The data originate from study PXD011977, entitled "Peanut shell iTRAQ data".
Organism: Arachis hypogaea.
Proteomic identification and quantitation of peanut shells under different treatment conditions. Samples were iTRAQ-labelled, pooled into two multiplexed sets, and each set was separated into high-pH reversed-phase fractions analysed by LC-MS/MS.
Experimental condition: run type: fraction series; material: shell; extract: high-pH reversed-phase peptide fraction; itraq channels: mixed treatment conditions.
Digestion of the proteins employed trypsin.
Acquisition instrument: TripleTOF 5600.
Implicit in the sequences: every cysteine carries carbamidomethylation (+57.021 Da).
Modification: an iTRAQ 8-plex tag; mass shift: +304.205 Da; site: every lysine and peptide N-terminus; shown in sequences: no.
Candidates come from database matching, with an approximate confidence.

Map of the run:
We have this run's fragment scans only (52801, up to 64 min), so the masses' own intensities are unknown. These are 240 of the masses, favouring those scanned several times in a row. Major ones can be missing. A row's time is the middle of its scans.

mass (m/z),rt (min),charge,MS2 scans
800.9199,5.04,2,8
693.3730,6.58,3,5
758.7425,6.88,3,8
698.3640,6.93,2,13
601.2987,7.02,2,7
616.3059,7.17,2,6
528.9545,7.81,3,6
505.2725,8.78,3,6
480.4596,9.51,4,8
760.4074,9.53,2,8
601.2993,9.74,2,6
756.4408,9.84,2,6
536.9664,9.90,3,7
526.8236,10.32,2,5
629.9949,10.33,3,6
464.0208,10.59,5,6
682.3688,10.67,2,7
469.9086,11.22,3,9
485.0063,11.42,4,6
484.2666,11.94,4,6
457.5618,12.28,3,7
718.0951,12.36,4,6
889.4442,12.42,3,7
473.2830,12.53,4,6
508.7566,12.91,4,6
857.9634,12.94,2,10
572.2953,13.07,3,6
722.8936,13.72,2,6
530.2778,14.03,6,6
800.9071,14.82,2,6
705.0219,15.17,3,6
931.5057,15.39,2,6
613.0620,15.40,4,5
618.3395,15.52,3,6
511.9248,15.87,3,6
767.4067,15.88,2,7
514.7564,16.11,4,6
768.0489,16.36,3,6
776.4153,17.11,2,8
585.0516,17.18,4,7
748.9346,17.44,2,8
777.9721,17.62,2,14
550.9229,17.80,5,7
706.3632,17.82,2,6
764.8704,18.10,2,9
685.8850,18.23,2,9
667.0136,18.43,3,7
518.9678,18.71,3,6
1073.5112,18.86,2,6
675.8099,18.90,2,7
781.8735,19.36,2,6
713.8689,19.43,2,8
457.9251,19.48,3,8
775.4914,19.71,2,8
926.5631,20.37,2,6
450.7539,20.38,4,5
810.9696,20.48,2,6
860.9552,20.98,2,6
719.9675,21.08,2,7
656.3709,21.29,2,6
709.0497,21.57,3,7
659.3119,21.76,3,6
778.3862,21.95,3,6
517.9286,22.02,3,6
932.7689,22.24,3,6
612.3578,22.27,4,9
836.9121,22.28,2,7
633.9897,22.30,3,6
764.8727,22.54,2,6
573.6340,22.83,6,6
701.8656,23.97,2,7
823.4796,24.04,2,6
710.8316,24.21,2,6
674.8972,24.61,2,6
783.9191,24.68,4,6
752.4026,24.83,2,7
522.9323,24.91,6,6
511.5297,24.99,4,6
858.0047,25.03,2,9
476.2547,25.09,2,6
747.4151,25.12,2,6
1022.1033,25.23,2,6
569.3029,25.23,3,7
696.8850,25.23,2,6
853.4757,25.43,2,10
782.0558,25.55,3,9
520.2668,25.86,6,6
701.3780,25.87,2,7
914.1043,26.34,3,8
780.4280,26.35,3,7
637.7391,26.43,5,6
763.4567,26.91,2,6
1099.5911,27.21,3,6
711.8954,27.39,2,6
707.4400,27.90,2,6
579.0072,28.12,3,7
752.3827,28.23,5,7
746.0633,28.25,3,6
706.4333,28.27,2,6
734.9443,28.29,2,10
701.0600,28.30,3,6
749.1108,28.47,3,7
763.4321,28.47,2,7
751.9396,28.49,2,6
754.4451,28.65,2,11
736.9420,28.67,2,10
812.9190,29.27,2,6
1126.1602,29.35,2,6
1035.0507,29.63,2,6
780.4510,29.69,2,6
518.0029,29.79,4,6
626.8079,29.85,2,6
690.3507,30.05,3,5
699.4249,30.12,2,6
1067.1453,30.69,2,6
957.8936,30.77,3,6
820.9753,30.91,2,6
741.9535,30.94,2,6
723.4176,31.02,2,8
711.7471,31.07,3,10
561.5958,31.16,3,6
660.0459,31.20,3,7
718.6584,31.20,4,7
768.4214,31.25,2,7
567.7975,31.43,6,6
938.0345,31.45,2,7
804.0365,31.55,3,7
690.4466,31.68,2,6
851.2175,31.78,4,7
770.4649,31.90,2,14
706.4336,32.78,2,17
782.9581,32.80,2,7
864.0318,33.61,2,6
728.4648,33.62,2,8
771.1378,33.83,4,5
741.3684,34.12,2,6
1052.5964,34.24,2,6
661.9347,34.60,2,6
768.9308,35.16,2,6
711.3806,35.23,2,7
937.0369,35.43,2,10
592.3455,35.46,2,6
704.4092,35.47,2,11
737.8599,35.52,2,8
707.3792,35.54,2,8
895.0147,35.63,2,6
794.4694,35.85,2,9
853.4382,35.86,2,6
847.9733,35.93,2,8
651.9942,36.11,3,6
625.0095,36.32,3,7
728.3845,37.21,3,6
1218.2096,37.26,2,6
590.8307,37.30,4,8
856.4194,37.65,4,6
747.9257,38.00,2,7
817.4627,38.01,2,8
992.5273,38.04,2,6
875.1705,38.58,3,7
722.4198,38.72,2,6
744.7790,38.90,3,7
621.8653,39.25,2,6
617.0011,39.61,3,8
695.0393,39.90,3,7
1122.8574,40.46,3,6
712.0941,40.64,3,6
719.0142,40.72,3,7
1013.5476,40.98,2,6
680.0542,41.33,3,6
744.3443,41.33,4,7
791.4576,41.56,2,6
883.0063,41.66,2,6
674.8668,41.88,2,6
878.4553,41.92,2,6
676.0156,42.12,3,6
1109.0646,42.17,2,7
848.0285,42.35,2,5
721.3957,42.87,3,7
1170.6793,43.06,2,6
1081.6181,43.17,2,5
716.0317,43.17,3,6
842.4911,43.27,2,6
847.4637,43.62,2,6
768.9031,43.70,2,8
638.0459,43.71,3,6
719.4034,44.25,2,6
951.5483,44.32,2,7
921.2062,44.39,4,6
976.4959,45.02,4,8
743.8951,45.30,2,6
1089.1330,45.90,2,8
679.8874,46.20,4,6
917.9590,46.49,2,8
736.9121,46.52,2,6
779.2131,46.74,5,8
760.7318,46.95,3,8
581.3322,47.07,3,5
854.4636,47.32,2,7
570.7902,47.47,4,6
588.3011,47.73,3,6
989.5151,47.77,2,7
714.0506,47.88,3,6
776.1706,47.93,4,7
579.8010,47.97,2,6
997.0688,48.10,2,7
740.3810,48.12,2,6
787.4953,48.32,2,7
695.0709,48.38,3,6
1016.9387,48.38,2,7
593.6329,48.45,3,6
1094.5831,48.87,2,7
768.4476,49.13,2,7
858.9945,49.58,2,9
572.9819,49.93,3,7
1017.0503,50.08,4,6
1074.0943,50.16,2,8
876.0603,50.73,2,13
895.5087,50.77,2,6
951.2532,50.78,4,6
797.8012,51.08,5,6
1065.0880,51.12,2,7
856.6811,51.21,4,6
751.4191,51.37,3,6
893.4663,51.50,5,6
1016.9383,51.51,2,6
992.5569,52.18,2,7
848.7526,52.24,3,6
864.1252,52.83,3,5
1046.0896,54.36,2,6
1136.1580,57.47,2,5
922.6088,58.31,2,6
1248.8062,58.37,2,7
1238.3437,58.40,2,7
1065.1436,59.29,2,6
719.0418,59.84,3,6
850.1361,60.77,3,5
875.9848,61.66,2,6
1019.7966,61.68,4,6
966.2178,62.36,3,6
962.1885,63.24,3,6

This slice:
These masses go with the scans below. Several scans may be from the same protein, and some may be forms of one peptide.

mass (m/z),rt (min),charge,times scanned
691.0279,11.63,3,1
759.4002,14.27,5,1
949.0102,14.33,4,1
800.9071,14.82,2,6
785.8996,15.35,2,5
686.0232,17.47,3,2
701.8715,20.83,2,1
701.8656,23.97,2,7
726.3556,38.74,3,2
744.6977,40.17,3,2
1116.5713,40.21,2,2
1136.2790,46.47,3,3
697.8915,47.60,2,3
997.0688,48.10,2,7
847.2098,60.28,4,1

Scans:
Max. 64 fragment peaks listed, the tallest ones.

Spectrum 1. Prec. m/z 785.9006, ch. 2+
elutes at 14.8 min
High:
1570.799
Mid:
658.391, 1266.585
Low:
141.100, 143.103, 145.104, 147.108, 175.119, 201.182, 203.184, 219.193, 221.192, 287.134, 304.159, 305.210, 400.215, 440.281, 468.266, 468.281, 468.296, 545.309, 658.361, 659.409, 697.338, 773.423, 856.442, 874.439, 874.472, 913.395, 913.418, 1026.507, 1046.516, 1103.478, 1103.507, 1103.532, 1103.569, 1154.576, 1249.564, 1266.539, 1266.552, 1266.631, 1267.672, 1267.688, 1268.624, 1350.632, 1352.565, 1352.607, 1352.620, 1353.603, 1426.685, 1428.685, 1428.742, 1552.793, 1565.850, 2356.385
Proposed sequence: YGGDTDLQLER, 99%
Protein: a variant or close relative of Tubulin beta chain (Ahy_B04g069891, A0A444ZDX1)
Assignments:
mz,ion
1570.799,p
658.391,y5
1103.532,y10
874.472,y7
175.119,y1
913.418,b6
468.281,b1
440.281,a1
697.338,b4
1046.516,y9
1026.507,b7
545.309,y4
773.423,y6
400.215,y3-NH3
287.134,y2-NH3
304.159,y2
856.442,y7-H2O
1154.576,b8
1267.672,b9

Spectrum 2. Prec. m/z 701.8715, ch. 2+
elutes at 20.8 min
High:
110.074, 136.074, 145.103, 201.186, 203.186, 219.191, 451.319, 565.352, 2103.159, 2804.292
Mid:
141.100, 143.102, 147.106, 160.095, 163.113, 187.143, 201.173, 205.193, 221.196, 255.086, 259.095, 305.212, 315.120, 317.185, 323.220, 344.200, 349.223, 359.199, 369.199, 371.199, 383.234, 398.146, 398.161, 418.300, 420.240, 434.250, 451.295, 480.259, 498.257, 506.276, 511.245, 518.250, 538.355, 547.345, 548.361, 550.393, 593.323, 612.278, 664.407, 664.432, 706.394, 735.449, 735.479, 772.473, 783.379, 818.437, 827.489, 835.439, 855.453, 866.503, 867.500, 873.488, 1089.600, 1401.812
Proposed sequence: no confident match

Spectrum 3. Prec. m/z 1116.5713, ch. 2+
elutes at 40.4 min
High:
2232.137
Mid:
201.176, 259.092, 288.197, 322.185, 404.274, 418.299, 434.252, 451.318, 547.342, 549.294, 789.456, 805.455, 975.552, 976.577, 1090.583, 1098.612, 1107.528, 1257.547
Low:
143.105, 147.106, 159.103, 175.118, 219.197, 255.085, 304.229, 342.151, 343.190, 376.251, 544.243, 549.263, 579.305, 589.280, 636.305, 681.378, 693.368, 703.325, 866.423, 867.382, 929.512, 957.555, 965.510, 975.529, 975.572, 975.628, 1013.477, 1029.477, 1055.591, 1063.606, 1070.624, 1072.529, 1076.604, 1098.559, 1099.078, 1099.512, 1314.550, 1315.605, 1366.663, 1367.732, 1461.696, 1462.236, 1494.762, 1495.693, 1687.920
Proposed sequence: EDSTEFEDGIIIQEFR, 99%
Protein: GrpE protein homolog (Ahy_B10g101863, A0A444X0M6)
Assignments:
mz,ion
434.252,b1
1107.528,p-H2O(2+)
975.552,y8
322.185,y2
1090.583,y9
805.455,y6
1257.547,b8
1314.550,b9
175.118,y1
1013.477,b6
957.555,y8-H2O
636.305,b3

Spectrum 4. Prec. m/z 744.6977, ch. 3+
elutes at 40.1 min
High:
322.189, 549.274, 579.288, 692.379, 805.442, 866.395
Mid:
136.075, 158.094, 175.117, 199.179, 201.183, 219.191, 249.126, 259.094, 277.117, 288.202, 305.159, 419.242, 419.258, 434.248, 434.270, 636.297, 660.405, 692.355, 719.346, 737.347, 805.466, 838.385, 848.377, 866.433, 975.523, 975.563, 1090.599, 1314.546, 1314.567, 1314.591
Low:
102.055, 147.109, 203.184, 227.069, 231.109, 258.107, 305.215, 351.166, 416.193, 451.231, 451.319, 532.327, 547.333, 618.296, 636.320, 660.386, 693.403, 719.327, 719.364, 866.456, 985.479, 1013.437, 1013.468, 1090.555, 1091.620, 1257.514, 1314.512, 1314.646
Same neutral mass as scan 3, at another charge and at about the same time. The peaks in common include scan 3's b3, b6, b9, y1, y2, y6, y8 and y9.
Proposed sequence: EDSTEFEDGIIIQEFR, 99%
Protein: GrpE protein homolog (Ahy_B10g101863, A0A444X0M6)
Assignments:
mz,ion
866.395,b5
692.379,y5
549.274,b2
322.189,y2
579.288,y4
805.466,y6
434.248,b1
175.117,y1
975.563,y8
1090.599,y9
1314.567,b9
158.094,y1-NH3
719.346,b4-H2O
277.117,internal-EF
249.126,internal-EF-CO
305.159,y2-NH3
451.231,y3
636.320,b3
305.215,intact tag
1013.468,b6
102.055,imm. E
985.479,a6
618.296,b3-H2O
258.107,internal-QE

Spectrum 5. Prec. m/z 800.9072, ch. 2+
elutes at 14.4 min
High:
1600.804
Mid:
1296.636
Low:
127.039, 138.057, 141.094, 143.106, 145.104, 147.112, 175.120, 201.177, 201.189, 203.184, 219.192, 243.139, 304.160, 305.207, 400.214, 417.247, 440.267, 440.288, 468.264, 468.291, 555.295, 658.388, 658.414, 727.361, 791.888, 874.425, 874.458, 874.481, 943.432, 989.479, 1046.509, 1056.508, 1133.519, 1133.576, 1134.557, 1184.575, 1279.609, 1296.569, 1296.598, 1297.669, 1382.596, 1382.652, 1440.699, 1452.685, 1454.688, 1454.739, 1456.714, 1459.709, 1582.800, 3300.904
Proposed sequence: YSGDSELQLER, 99%
Protein: Tubulin beta chain (Ahy_B04g069891, A0A444ZDX1)
Assignments:
mz,ion
1600.804,p
874.458,y7
175.120,y1
727.361,b4
658.388,y5
1046.509,y9
943.432,b6
1184.575,b8
1297.669,b9
1056.508,b7
417.247,y3
440.288,a1
400.214,y3-NH3
989.479,y8
304.160,y2

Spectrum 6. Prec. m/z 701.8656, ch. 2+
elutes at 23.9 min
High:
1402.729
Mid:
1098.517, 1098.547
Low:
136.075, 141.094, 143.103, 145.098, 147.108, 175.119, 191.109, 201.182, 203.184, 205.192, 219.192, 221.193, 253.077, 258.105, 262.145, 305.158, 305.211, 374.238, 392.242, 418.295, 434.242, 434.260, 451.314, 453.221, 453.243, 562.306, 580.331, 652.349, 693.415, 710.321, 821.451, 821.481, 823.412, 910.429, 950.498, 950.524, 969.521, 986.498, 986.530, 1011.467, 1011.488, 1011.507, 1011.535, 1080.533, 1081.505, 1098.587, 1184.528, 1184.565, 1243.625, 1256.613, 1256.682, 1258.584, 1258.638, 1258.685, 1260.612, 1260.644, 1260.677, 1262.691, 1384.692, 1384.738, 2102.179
Proposed sequence: STSIQEMFR, 90%
Protein: Tubulin beta chain (Ahy_B04g069891, A0A444ZDX1)
Assignments:
mz,ion
1402.729,p
175.119,y1
1011.488,y8
950.498,b6
910.429,y7
392.242,b1
453.221,y3
823.412,y6
305.158,y2-NH3
580.331,b3
562.306,b3-H2O
710.321,y5
821.481,b5
305.211,intact tag
693.415,b4

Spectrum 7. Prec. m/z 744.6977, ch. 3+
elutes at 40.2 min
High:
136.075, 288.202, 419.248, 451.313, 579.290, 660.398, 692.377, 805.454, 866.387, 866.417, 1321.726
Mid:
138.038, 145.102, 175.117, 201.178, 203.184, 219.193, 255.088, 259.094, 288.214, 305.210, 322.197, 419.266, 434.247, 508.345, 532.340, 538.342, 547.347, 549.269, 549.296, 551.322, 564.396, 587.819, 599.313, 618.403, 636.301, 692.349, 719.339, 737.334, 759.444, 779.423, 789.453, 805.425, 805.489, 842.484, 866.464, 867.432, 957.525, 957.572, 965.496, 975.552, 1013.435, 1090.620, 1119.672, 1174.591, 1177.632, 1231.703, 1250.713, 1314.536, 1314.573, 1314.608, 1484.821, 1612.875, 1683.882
The same precursor as scan 4 and at about the same time. The peaks in common include scan 4's b1, b9, y1, y4, y5, y6 and y8.
Proposed sequence: EDSTEFEDGIIIQEFR, 99%
Protein: GrpE protein homolog (Ahy_B10g101863, A0A444X0M6)
Assignments:
mz,ion
805.454,y6
866.417,b5
692.377,y5
579.290,y4
175.117,y1
1314.573,b9
975.552,y8
434.247,b1
719.339,b4-H2O

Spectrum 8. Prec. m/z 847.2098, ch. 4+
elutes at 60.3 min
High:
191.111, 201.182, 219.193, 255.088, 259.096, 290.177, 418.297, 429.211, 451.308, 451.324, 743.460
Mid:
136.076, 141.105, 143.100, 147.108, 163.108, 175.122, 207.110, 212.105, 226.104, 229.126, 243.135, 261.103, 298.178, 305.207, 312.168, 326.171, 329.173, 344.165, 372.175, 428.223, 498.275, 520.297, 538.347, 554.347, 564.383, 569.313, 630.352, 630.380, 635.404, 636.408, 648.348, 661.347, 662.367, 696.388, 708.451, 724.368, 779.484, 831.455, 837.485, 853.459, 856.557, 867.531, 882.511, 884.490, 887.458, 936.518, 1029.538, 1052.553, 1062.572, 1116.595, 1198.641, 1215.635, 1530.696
Proposed sequence: IPDILFNPSLVQTIPGMESFAEIAHSVR, 90%
Protein: Actin-related protein 4 (Ahy_A03g014314, A0A445A2P5)
Assignments:
mz,ion
418.297,b1
743.460,b4
175.122,y1
498.275,y4
1029.538,y9
856.557,b5
569.313,y5
1116.595,y10
630.380,b3

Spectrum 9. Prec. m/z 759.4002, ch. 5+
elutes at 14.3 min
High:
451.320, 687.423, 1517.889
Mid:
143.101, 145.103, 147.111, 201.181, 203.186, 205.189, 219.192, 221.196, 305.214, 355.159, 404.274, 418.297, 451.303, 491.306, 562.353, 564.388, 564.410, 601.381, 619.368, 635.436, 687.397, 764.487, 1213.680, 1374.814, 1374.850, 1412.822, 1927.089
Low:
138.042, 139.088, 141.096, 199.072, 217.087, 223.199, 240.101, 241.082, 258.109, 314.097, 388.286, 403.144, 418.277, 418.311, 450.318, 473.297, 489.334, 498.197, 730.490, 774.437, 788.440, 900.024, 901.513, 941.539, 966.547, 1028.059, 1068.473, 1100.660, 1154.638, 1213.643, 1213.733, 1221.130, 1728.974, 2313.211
Proposed sequence: VSAGPGPAKPEQAQQEEQVASEN[Deamidated]SEALK, 75% or VSAGPGPAKPEQAQQEEQVASENSEALK as its M+1 isotope, 10% or anything else, 15%
The extra dalton could be deamidation or an isotope peak.
Protein: GrpE protein homolog (Ahy_B10g101863, A0A444X0M6)
Assignments, taking the likeliest candidate:
mz,ion
451.320,y1
687.423,b9(2+)
619.368,b4
305.214,intact tag
564.410,y2
404.274,b1
355.159,internal-PEQ
491.306,b2
562.353,b3
635.436,y3
1927.089,b14
764.487,y4
473.297,b2-H2O
2313.211,b17
941.539,b8
966.547,y6
1221.130,b18(2+)
1028.059,b15(2+)
403.144,internal-ASEN[Deamidated]
900.024,b13(2+)

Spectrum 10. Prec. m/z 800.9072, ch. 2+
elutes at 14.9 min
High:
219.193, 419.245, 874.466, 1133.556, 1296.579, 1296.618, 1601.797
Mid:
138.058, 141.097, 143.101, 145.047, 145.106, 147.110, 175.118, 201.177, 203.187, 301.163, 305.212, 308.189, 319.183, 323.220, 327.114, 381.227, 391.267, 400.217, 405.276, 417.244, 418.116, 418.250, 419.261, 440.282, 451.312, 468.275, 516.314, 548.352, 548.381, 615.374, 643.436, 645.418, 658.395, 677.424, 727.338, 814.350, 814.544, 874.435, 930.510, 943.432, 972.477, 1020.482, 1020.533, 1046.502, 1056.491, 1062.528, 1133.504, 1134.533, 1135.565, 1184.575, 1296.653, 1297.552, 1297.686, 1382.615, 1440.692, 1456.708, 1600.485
The same precursor as scan 5 and at about the same time. The peaks in common include scan 5's b6, b8, y1, y3, y5, y7 and y9.
Proposed sequence: YSGDSELQLER, 99%
Protein: Tubulin beta chain (Ahy_B04g069891, A0A444ZDX1)
Assignments:
mz,ion
1133.556,y10
874.466,y7
175.118,y1
305.212,intact tag
658.395,y5
468.275,b1
1046.502,y9
943.432,b6
1184.575,b8
400.217,y3-NH3
417.244,y3
972.477,y8-NH3
440.282,a1

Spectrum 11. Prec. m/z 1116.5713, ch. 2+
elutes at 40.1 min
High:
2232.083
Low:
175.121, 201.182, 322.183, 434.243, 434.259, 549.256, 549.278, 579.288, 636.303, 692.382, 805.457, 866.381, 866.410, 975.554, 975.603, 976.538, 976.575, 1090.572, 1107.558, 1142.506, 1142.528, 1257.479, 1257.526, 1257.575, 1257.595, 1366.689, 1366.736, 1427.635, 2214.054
The same precursor as scan 3 and at about the same time. The peaks in common include that scan's b1, b3, b8, y1, y2, y6, y8 and y9.
Proposed sequence: EDSTEFEDGIIIQEFR, 99%
Protein: GrpE protein homolog (Ahy_B10g101863, A0A444X0M6)
Assignments:
mz,ion
2232.083,p
975.554,y8
549.278,b2
1257.526,b8
434.259,b1
1366.689,y11
1090.572,y9
579.288,y4
1107.558,p-H2O(2+)
692.382,y5
175.121,y1
322.183,y2
805.457,y6
636.303,b3
1142.506,b7
1427.635,b10
866.410,b5

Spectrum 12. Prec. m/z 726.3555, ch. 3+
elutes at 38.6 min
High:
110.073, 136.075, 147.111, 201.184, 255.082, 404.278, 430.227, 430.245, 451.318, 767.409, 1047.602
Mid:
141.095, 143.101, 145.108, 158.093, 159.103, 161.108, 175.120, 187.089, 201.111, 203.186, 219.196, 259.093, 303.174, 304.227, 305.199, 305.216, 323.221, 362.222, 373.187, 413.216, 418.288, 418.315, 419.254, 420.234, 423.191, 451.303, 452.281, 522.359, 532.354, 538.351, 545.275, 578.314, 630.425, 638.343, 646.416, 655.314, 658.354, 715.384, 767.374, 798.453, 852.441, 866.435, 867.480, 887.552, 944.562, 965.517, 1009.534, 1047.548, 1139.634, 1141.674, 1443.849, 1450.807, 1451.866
Proposed sequence: FWEVVCAEHGIDPTGR, 99%
Protein: a variant or close relative of Tubulin beta chain (Ahy_B04g069891, A0A444ZDX1)
Assignments:
mz,ion
430.245,y4
767.409,b3
110.073,imm. H
175.120,y1
305.216,intact tag
452.281,b1
852.441,y8
158.093,y1-NH3
715.384,y7
413.216,y4-NH3
545.275,y5
658.354,y6

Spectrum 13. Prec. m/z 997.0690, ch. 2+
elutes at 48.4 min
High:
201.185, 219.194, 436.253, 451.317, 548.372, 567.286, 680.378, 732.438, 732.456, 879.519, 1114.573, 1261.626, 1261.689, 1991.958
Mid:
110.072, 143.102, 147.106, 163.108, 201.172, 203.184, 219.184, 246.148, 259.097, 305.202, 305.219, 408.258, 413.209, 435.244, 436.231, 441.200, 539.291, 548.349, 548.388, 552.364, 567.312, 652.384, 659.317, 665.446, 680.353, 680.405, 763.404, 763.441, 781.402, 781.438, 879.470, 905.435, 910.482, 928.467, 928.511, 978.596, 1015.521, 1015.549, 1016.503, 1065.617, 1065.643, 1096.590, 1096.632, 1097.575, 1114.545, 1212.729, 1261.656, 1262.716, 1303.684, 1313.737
Proposed sequence: MMLTFSVFPSPK, 99%
Protein: Tubulin beta chain (Ahy_B04g069891, A0A444ZDX1)
Assignments:
mz,ion
732.456,y4
548.372,y2
436.253,b1
451.317,y1
879.519,y5
567.286,b2
680.378,b3
1114.573,b7
781.438,b4
763.404,b4-H2O
1096.590,b7-H2O
1065.617,y7
1261.656,b8
1015.521,b6
978.596,y6
1313.737,y9
910.482,b5-H2O
408.258,a1
539.291,a2
652.384,a3

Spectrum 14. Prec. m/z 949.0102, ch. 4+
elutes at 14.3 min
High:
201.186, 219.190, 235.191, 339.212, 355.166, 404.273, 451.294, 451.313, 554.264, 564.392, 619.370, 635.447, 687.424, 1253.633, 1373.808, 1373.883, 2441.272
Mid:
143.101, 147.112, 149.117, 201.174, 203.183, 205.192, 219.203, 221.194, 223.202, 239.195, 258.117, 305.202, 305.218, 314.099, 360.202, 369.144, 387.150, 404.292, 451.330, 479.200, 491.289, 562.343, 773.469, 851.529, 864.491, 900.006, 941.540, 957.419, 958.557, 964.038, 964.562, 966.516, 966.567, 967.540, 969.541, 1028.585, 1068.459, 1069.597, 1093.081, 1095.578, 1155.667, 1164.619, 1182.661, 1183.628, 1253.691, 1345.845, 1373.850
Proposed sequence: VSAGPGPAKPEQAQQEEQVASEN[Deamidated]SEALK, 85% or VSAGPGPAKPEQAQQEEQVASENSEALK as its M+1 isotope, 10%
Protein: GrpE protein homolog (Ahy_B10g101863, A0A444X0M6)
Assignments, taking the likeliest candidate:
mz,ion
619.370,b4
451.313,y1
687.424,b9(2+)
404.273,b1
635.447,y3
2441.272,b18
564.392,y2
1253.633,y9
562.343,b3
1095.578,y7
387.150,internal-QEE
900.006,b13(2+)
864.491,b12(2+)
851.529,y5
941.540,b8
966.516,y6
1164.619,y8-H2O
964.038,b14(2+)
1373.850,b9

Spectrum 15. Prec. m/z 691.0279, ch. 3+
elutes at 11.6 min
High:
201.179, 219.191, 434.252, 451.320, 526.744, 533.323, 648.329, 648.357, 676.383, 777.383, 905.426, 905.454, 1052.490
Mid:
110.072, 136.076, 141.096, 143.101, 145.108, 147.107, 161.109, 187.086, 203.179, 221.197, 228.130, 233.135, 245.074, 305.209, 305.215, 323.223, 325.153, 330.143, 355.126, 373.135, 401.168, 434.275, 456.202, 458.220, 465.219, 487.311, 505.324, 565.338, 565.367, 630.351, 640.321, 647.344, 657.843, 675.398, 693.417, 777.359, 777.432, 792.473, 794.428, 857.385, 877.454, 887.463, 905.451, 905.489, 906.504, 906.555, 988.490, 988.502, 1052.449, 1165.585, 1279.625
Proposed sequence: EVDEQM[Oxidation]INVQNK, 50% or EVDEQM[Oxidation]LNVQNK, 50%
Leucine and isoleucine cannot be told apart here.
Protein: Tubulin beta chain (Ahy_B04g069891, A0A444ZDX1)
Assignments, taking the likeliest candidate:
mz,ion
434.252,b1
648.357,b3
533.323,b2
777.383,b4
451.320,y1
1052.490,b6
676.383,y3-NH3
565.367,y2
693.417,y3
305.215,intact tag
877.454,a5
792.473,y4
905.451,b5
1279.625,b8
505.324,a2
1165.585,b7
373.135,internal-DEQ
988.490,b6-CH4SO
355.126,internal-DEQ-H2O
630.351,b3-H2O

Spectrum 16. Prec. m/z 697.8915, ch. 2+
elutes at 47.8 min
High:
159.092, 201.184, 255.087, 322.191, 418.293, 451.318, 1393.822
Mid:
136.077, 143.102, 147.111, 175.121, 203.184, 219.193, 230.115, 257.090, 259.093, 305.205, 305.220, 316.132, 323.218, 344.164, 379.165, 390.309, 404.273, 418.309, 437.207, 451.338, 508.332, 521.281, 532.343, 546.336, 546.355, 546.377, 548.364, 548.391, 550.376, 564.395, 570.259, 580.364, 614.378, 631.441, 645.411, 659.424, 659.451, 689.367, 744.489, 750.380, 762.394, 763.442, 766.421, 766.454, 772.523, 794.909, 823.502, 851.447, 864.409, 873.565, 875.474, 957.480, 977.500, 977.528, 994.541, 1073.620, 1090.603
Proposed sequence: LLNVVDDFR, 99%
Protein: CG-1 domain-containing protein (Ahy_A10g050816, A0A445BAK6)
Assignments:
mz,ion
322.191,y2
418.293,b1
977.500,y8
175.121,y1
1073.620,b7
744.489,b4
750.380,y6
864.409,y7
437.207,y3
645.411,b3
390.309,a1

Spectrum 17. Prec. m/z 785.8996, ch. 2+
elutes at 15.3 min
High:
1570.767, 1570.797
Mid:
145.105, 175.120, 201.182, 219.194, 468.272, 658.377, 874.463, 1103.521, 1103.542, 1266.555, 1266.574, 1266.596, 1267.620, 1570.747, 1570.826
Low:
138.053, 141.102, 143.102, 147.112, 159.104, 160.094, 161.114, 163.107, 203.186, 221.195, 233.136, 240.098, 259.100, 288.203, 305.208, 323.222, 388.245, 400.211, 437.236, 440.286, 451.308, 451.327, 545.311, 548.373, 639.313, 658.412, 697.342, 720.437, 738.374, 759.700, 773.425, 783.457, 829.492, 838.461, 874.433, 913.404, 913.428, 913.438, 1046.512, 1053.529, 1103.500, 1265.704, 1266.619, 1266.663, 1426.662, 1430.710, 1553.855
The same precursor as scan 1. Recurring here: scan 1's b6, y1, y4, y5, y6, y7, y9 and y10.
Proposed sequence: YGGDTDLQLER, 98%
Protein: a variant or close relative of Tubulin beta chain (Ahy_B04g069891, A0A444ZDX1)
Assignments:
mz,ion
1570.797,p
658.377,y5
468.272,b1
874.463,y7
175.120,y1
1103.542,y10
697.342,b4
545.311,y4
1046.512,y9
913.428,b6
440.286,a1
773.425,y6

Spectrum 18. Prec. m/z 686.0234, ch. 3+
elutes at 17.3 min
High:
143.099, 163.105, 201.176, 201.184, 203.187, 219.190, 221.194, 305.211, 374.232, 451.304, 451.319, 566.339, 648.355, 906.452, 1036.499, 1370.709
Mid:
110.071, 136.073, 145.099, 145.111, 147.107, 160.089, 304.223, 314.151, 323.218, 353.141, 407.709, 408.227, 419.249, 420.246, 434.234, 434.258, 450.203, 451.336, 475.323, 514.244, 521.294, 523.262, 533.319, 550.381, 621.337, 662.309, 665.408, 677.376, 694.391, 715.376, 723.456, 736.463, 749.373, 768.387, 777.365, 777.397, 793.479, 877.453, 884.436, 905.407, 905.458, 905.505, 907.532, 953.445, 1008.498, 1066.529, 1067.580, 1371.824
Proposed sequence: EVDEQMINVQN[Deamidated]K, 50% or EVDEQMLNVQN[Deamidated]K, 50%
Leucine and isoleucine cannot be told apart here.
Protein: Tubulin beta chain (Ahy_B04g069891, A0A444ZDX1)
Assignments, taking the likeliest candidate:
mz,ion
451.319,y1
566.339,y2
648.355,b3
1036.499,b6
533.319,b2
777.397,b4
677.376,y3-NH3
434.258,b1
905.458,b5
793.479,y4
907.532,y5
1008.498,a6

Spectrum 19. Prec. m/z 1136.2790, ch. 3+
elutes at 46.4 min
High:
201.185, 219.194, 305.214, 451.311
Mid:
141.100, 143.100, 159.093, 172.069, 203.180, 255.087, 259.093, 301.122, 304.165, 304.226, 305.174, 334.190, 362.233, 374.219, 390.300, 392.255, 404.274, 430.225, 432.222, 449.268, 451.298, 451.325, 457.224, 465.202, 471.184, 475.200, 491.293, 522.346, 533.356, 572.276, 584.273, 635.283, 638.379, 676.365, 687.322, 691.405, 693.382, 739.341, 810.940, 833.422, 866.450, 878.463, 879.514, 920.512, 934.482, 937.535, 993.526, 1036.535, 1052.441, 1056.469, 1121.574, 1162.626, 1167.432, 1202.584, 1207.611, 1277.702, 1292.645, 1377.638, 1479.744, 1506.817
Proposed sequence: SGPFGQIFRPDNFVFGQSGAGNNWAK, 90%
Protein: Tubulin beta chain (Ahy_B04g069891, A0A444ZDX1)
Assignments:
mz,ion
305.214,intact tag
451.325,y1
522.346,y2
1506.817,b11
159.093,imm. W
878.463,b6
693.382,b4
304.165,internal-VFG
810.940,b12(2+)
993.526,y6
1277.702,b9-NH3
691.405,y3-NH3
449.268,b2
1207.611,b20(2+)
1479.744,y24(2+)
1121.574,b8-NH3
432.222,internal-VFGQ

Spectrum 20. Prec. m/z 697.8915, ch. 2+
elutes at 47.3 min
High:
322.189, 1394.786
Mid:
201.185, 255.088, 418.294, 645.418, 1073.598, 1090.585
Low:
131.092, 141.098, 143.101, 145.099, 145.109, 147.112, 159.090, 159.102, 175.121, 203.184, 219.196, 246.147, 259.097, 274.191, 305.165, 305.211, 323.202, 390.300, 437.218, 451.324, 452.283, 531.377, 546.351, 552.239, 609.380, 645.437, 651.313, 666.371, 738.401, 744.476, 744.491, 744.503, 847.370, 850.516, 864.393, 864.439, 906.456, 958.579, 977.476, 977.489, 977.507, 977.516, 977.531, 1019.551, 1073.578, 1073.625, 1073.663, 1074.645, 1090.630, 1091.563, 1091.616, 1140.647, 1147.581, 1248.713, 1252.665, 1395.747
The same precursor as scan 16 and at about the same time. Shared peaks include scan 16's b1, b3, b4, b7, y1, y2, y3 and y8.
Proposed sequence: LLNVVDDFR, 99%
Protein: CG-1 domain-containing protein (Ahy_A10g050816, A0A445BAK6)
Assignments:
mz,ion
1394.786,p
322.189,y2
418.294,b1
645.418,b3
175.121,y1
531.377,b2
305.211,intact tag
437.218,y3
1073.625,b7
305.165,y2-NH3
651.313,y5
958.579,b6
390.300,a1
977.507,y8
552.239,y4
744.491,b4

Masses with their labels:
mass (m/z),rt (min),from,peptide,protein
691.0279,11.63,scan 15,EVDEQM[Oxidation]INVQNK (I or L uncertain),Tubulin beta chain (A0A444ZDX1)
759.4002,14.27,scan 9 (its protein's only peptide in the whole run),VSAGPGPAKPEQAQQEEQVASEN[Deamidated]SEALK (uncertain),GrpE protein homolog (A0A444X0M6) (rests on one peptide)
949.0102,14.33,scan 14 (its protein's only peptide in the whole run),VSAGPGPAKPEQAQQEEQVASEN[Deamidated]SEALK (modification uncertain),GrpE protein homolog (A0A444X0M6) (rests on one peptide)
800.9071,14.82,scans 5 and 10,YSGDSELQLER,Tubulin beta chain (A0A444ZDX1)
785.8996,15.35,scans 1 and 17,YGGDTDLQLER,a variant or close relative of Tubulin beta chain (A0A444ZDX1)
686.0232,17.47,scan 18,EVDEQMINVQN[Deamidated]K (I or L uncertain),Tubulin beta chain (A0A444ZDX1)
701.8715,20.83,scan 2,unassigned,-
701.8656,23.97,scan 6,STSIQEMFR,Tubulin beta chain (A0A444ZDX1)
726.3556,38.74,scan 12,FWEVVCAEHGIDPTGR,a variant or close relative of Tubulin beta chain (A0A444ZDX1)
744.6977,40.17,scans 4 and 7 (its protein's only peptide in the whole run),EDSTEFEDGIIIQEFR,GrpE protein homolog (A0A444X0M6) (rests on one peptide)
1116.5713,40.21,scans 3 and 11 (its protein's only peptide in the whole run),EDSTEFEDGIIIQEFR,GrpE protein homolog (A0A444X0M6) (rests on one peptide)
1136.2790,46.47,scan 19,SGPFGQIFRPDNFVFGQSGAGNNWAK,Tubulin beta chain (A0A444ZDX1)
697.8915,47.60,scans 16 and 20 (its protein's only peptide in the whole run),LLNVVDDFR,CG-1 domain-containing protein (A0A445BAK6) (rests on one peptide)
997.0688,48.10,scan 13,MMLTFSVFPSPK,Tubulin beta chain (A0A444ZDX1)
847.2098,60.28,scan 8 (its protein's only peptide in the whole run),IPDILFNPSLVQTIPGMESFAEIAHSVR,Actin-related protein 4 (A0A445A2P5) (rests on one peptide)

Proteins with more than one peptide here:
- Scans 1, 5, 6, 10, 12, 13, 15, 17, 18 and 19: 7 peptides of Tubulin beta chain (Ahy_B04g069891, A0A444ZDX1) or of its close relatives.
- Scans 3, 4, 7, 9, 11 and 14: 2 peptides of GrpE protein homolog (Ahy_B10g101863, A0A444X0M6). These scans cover residues 285-300 and 317-344 of its 355 residues.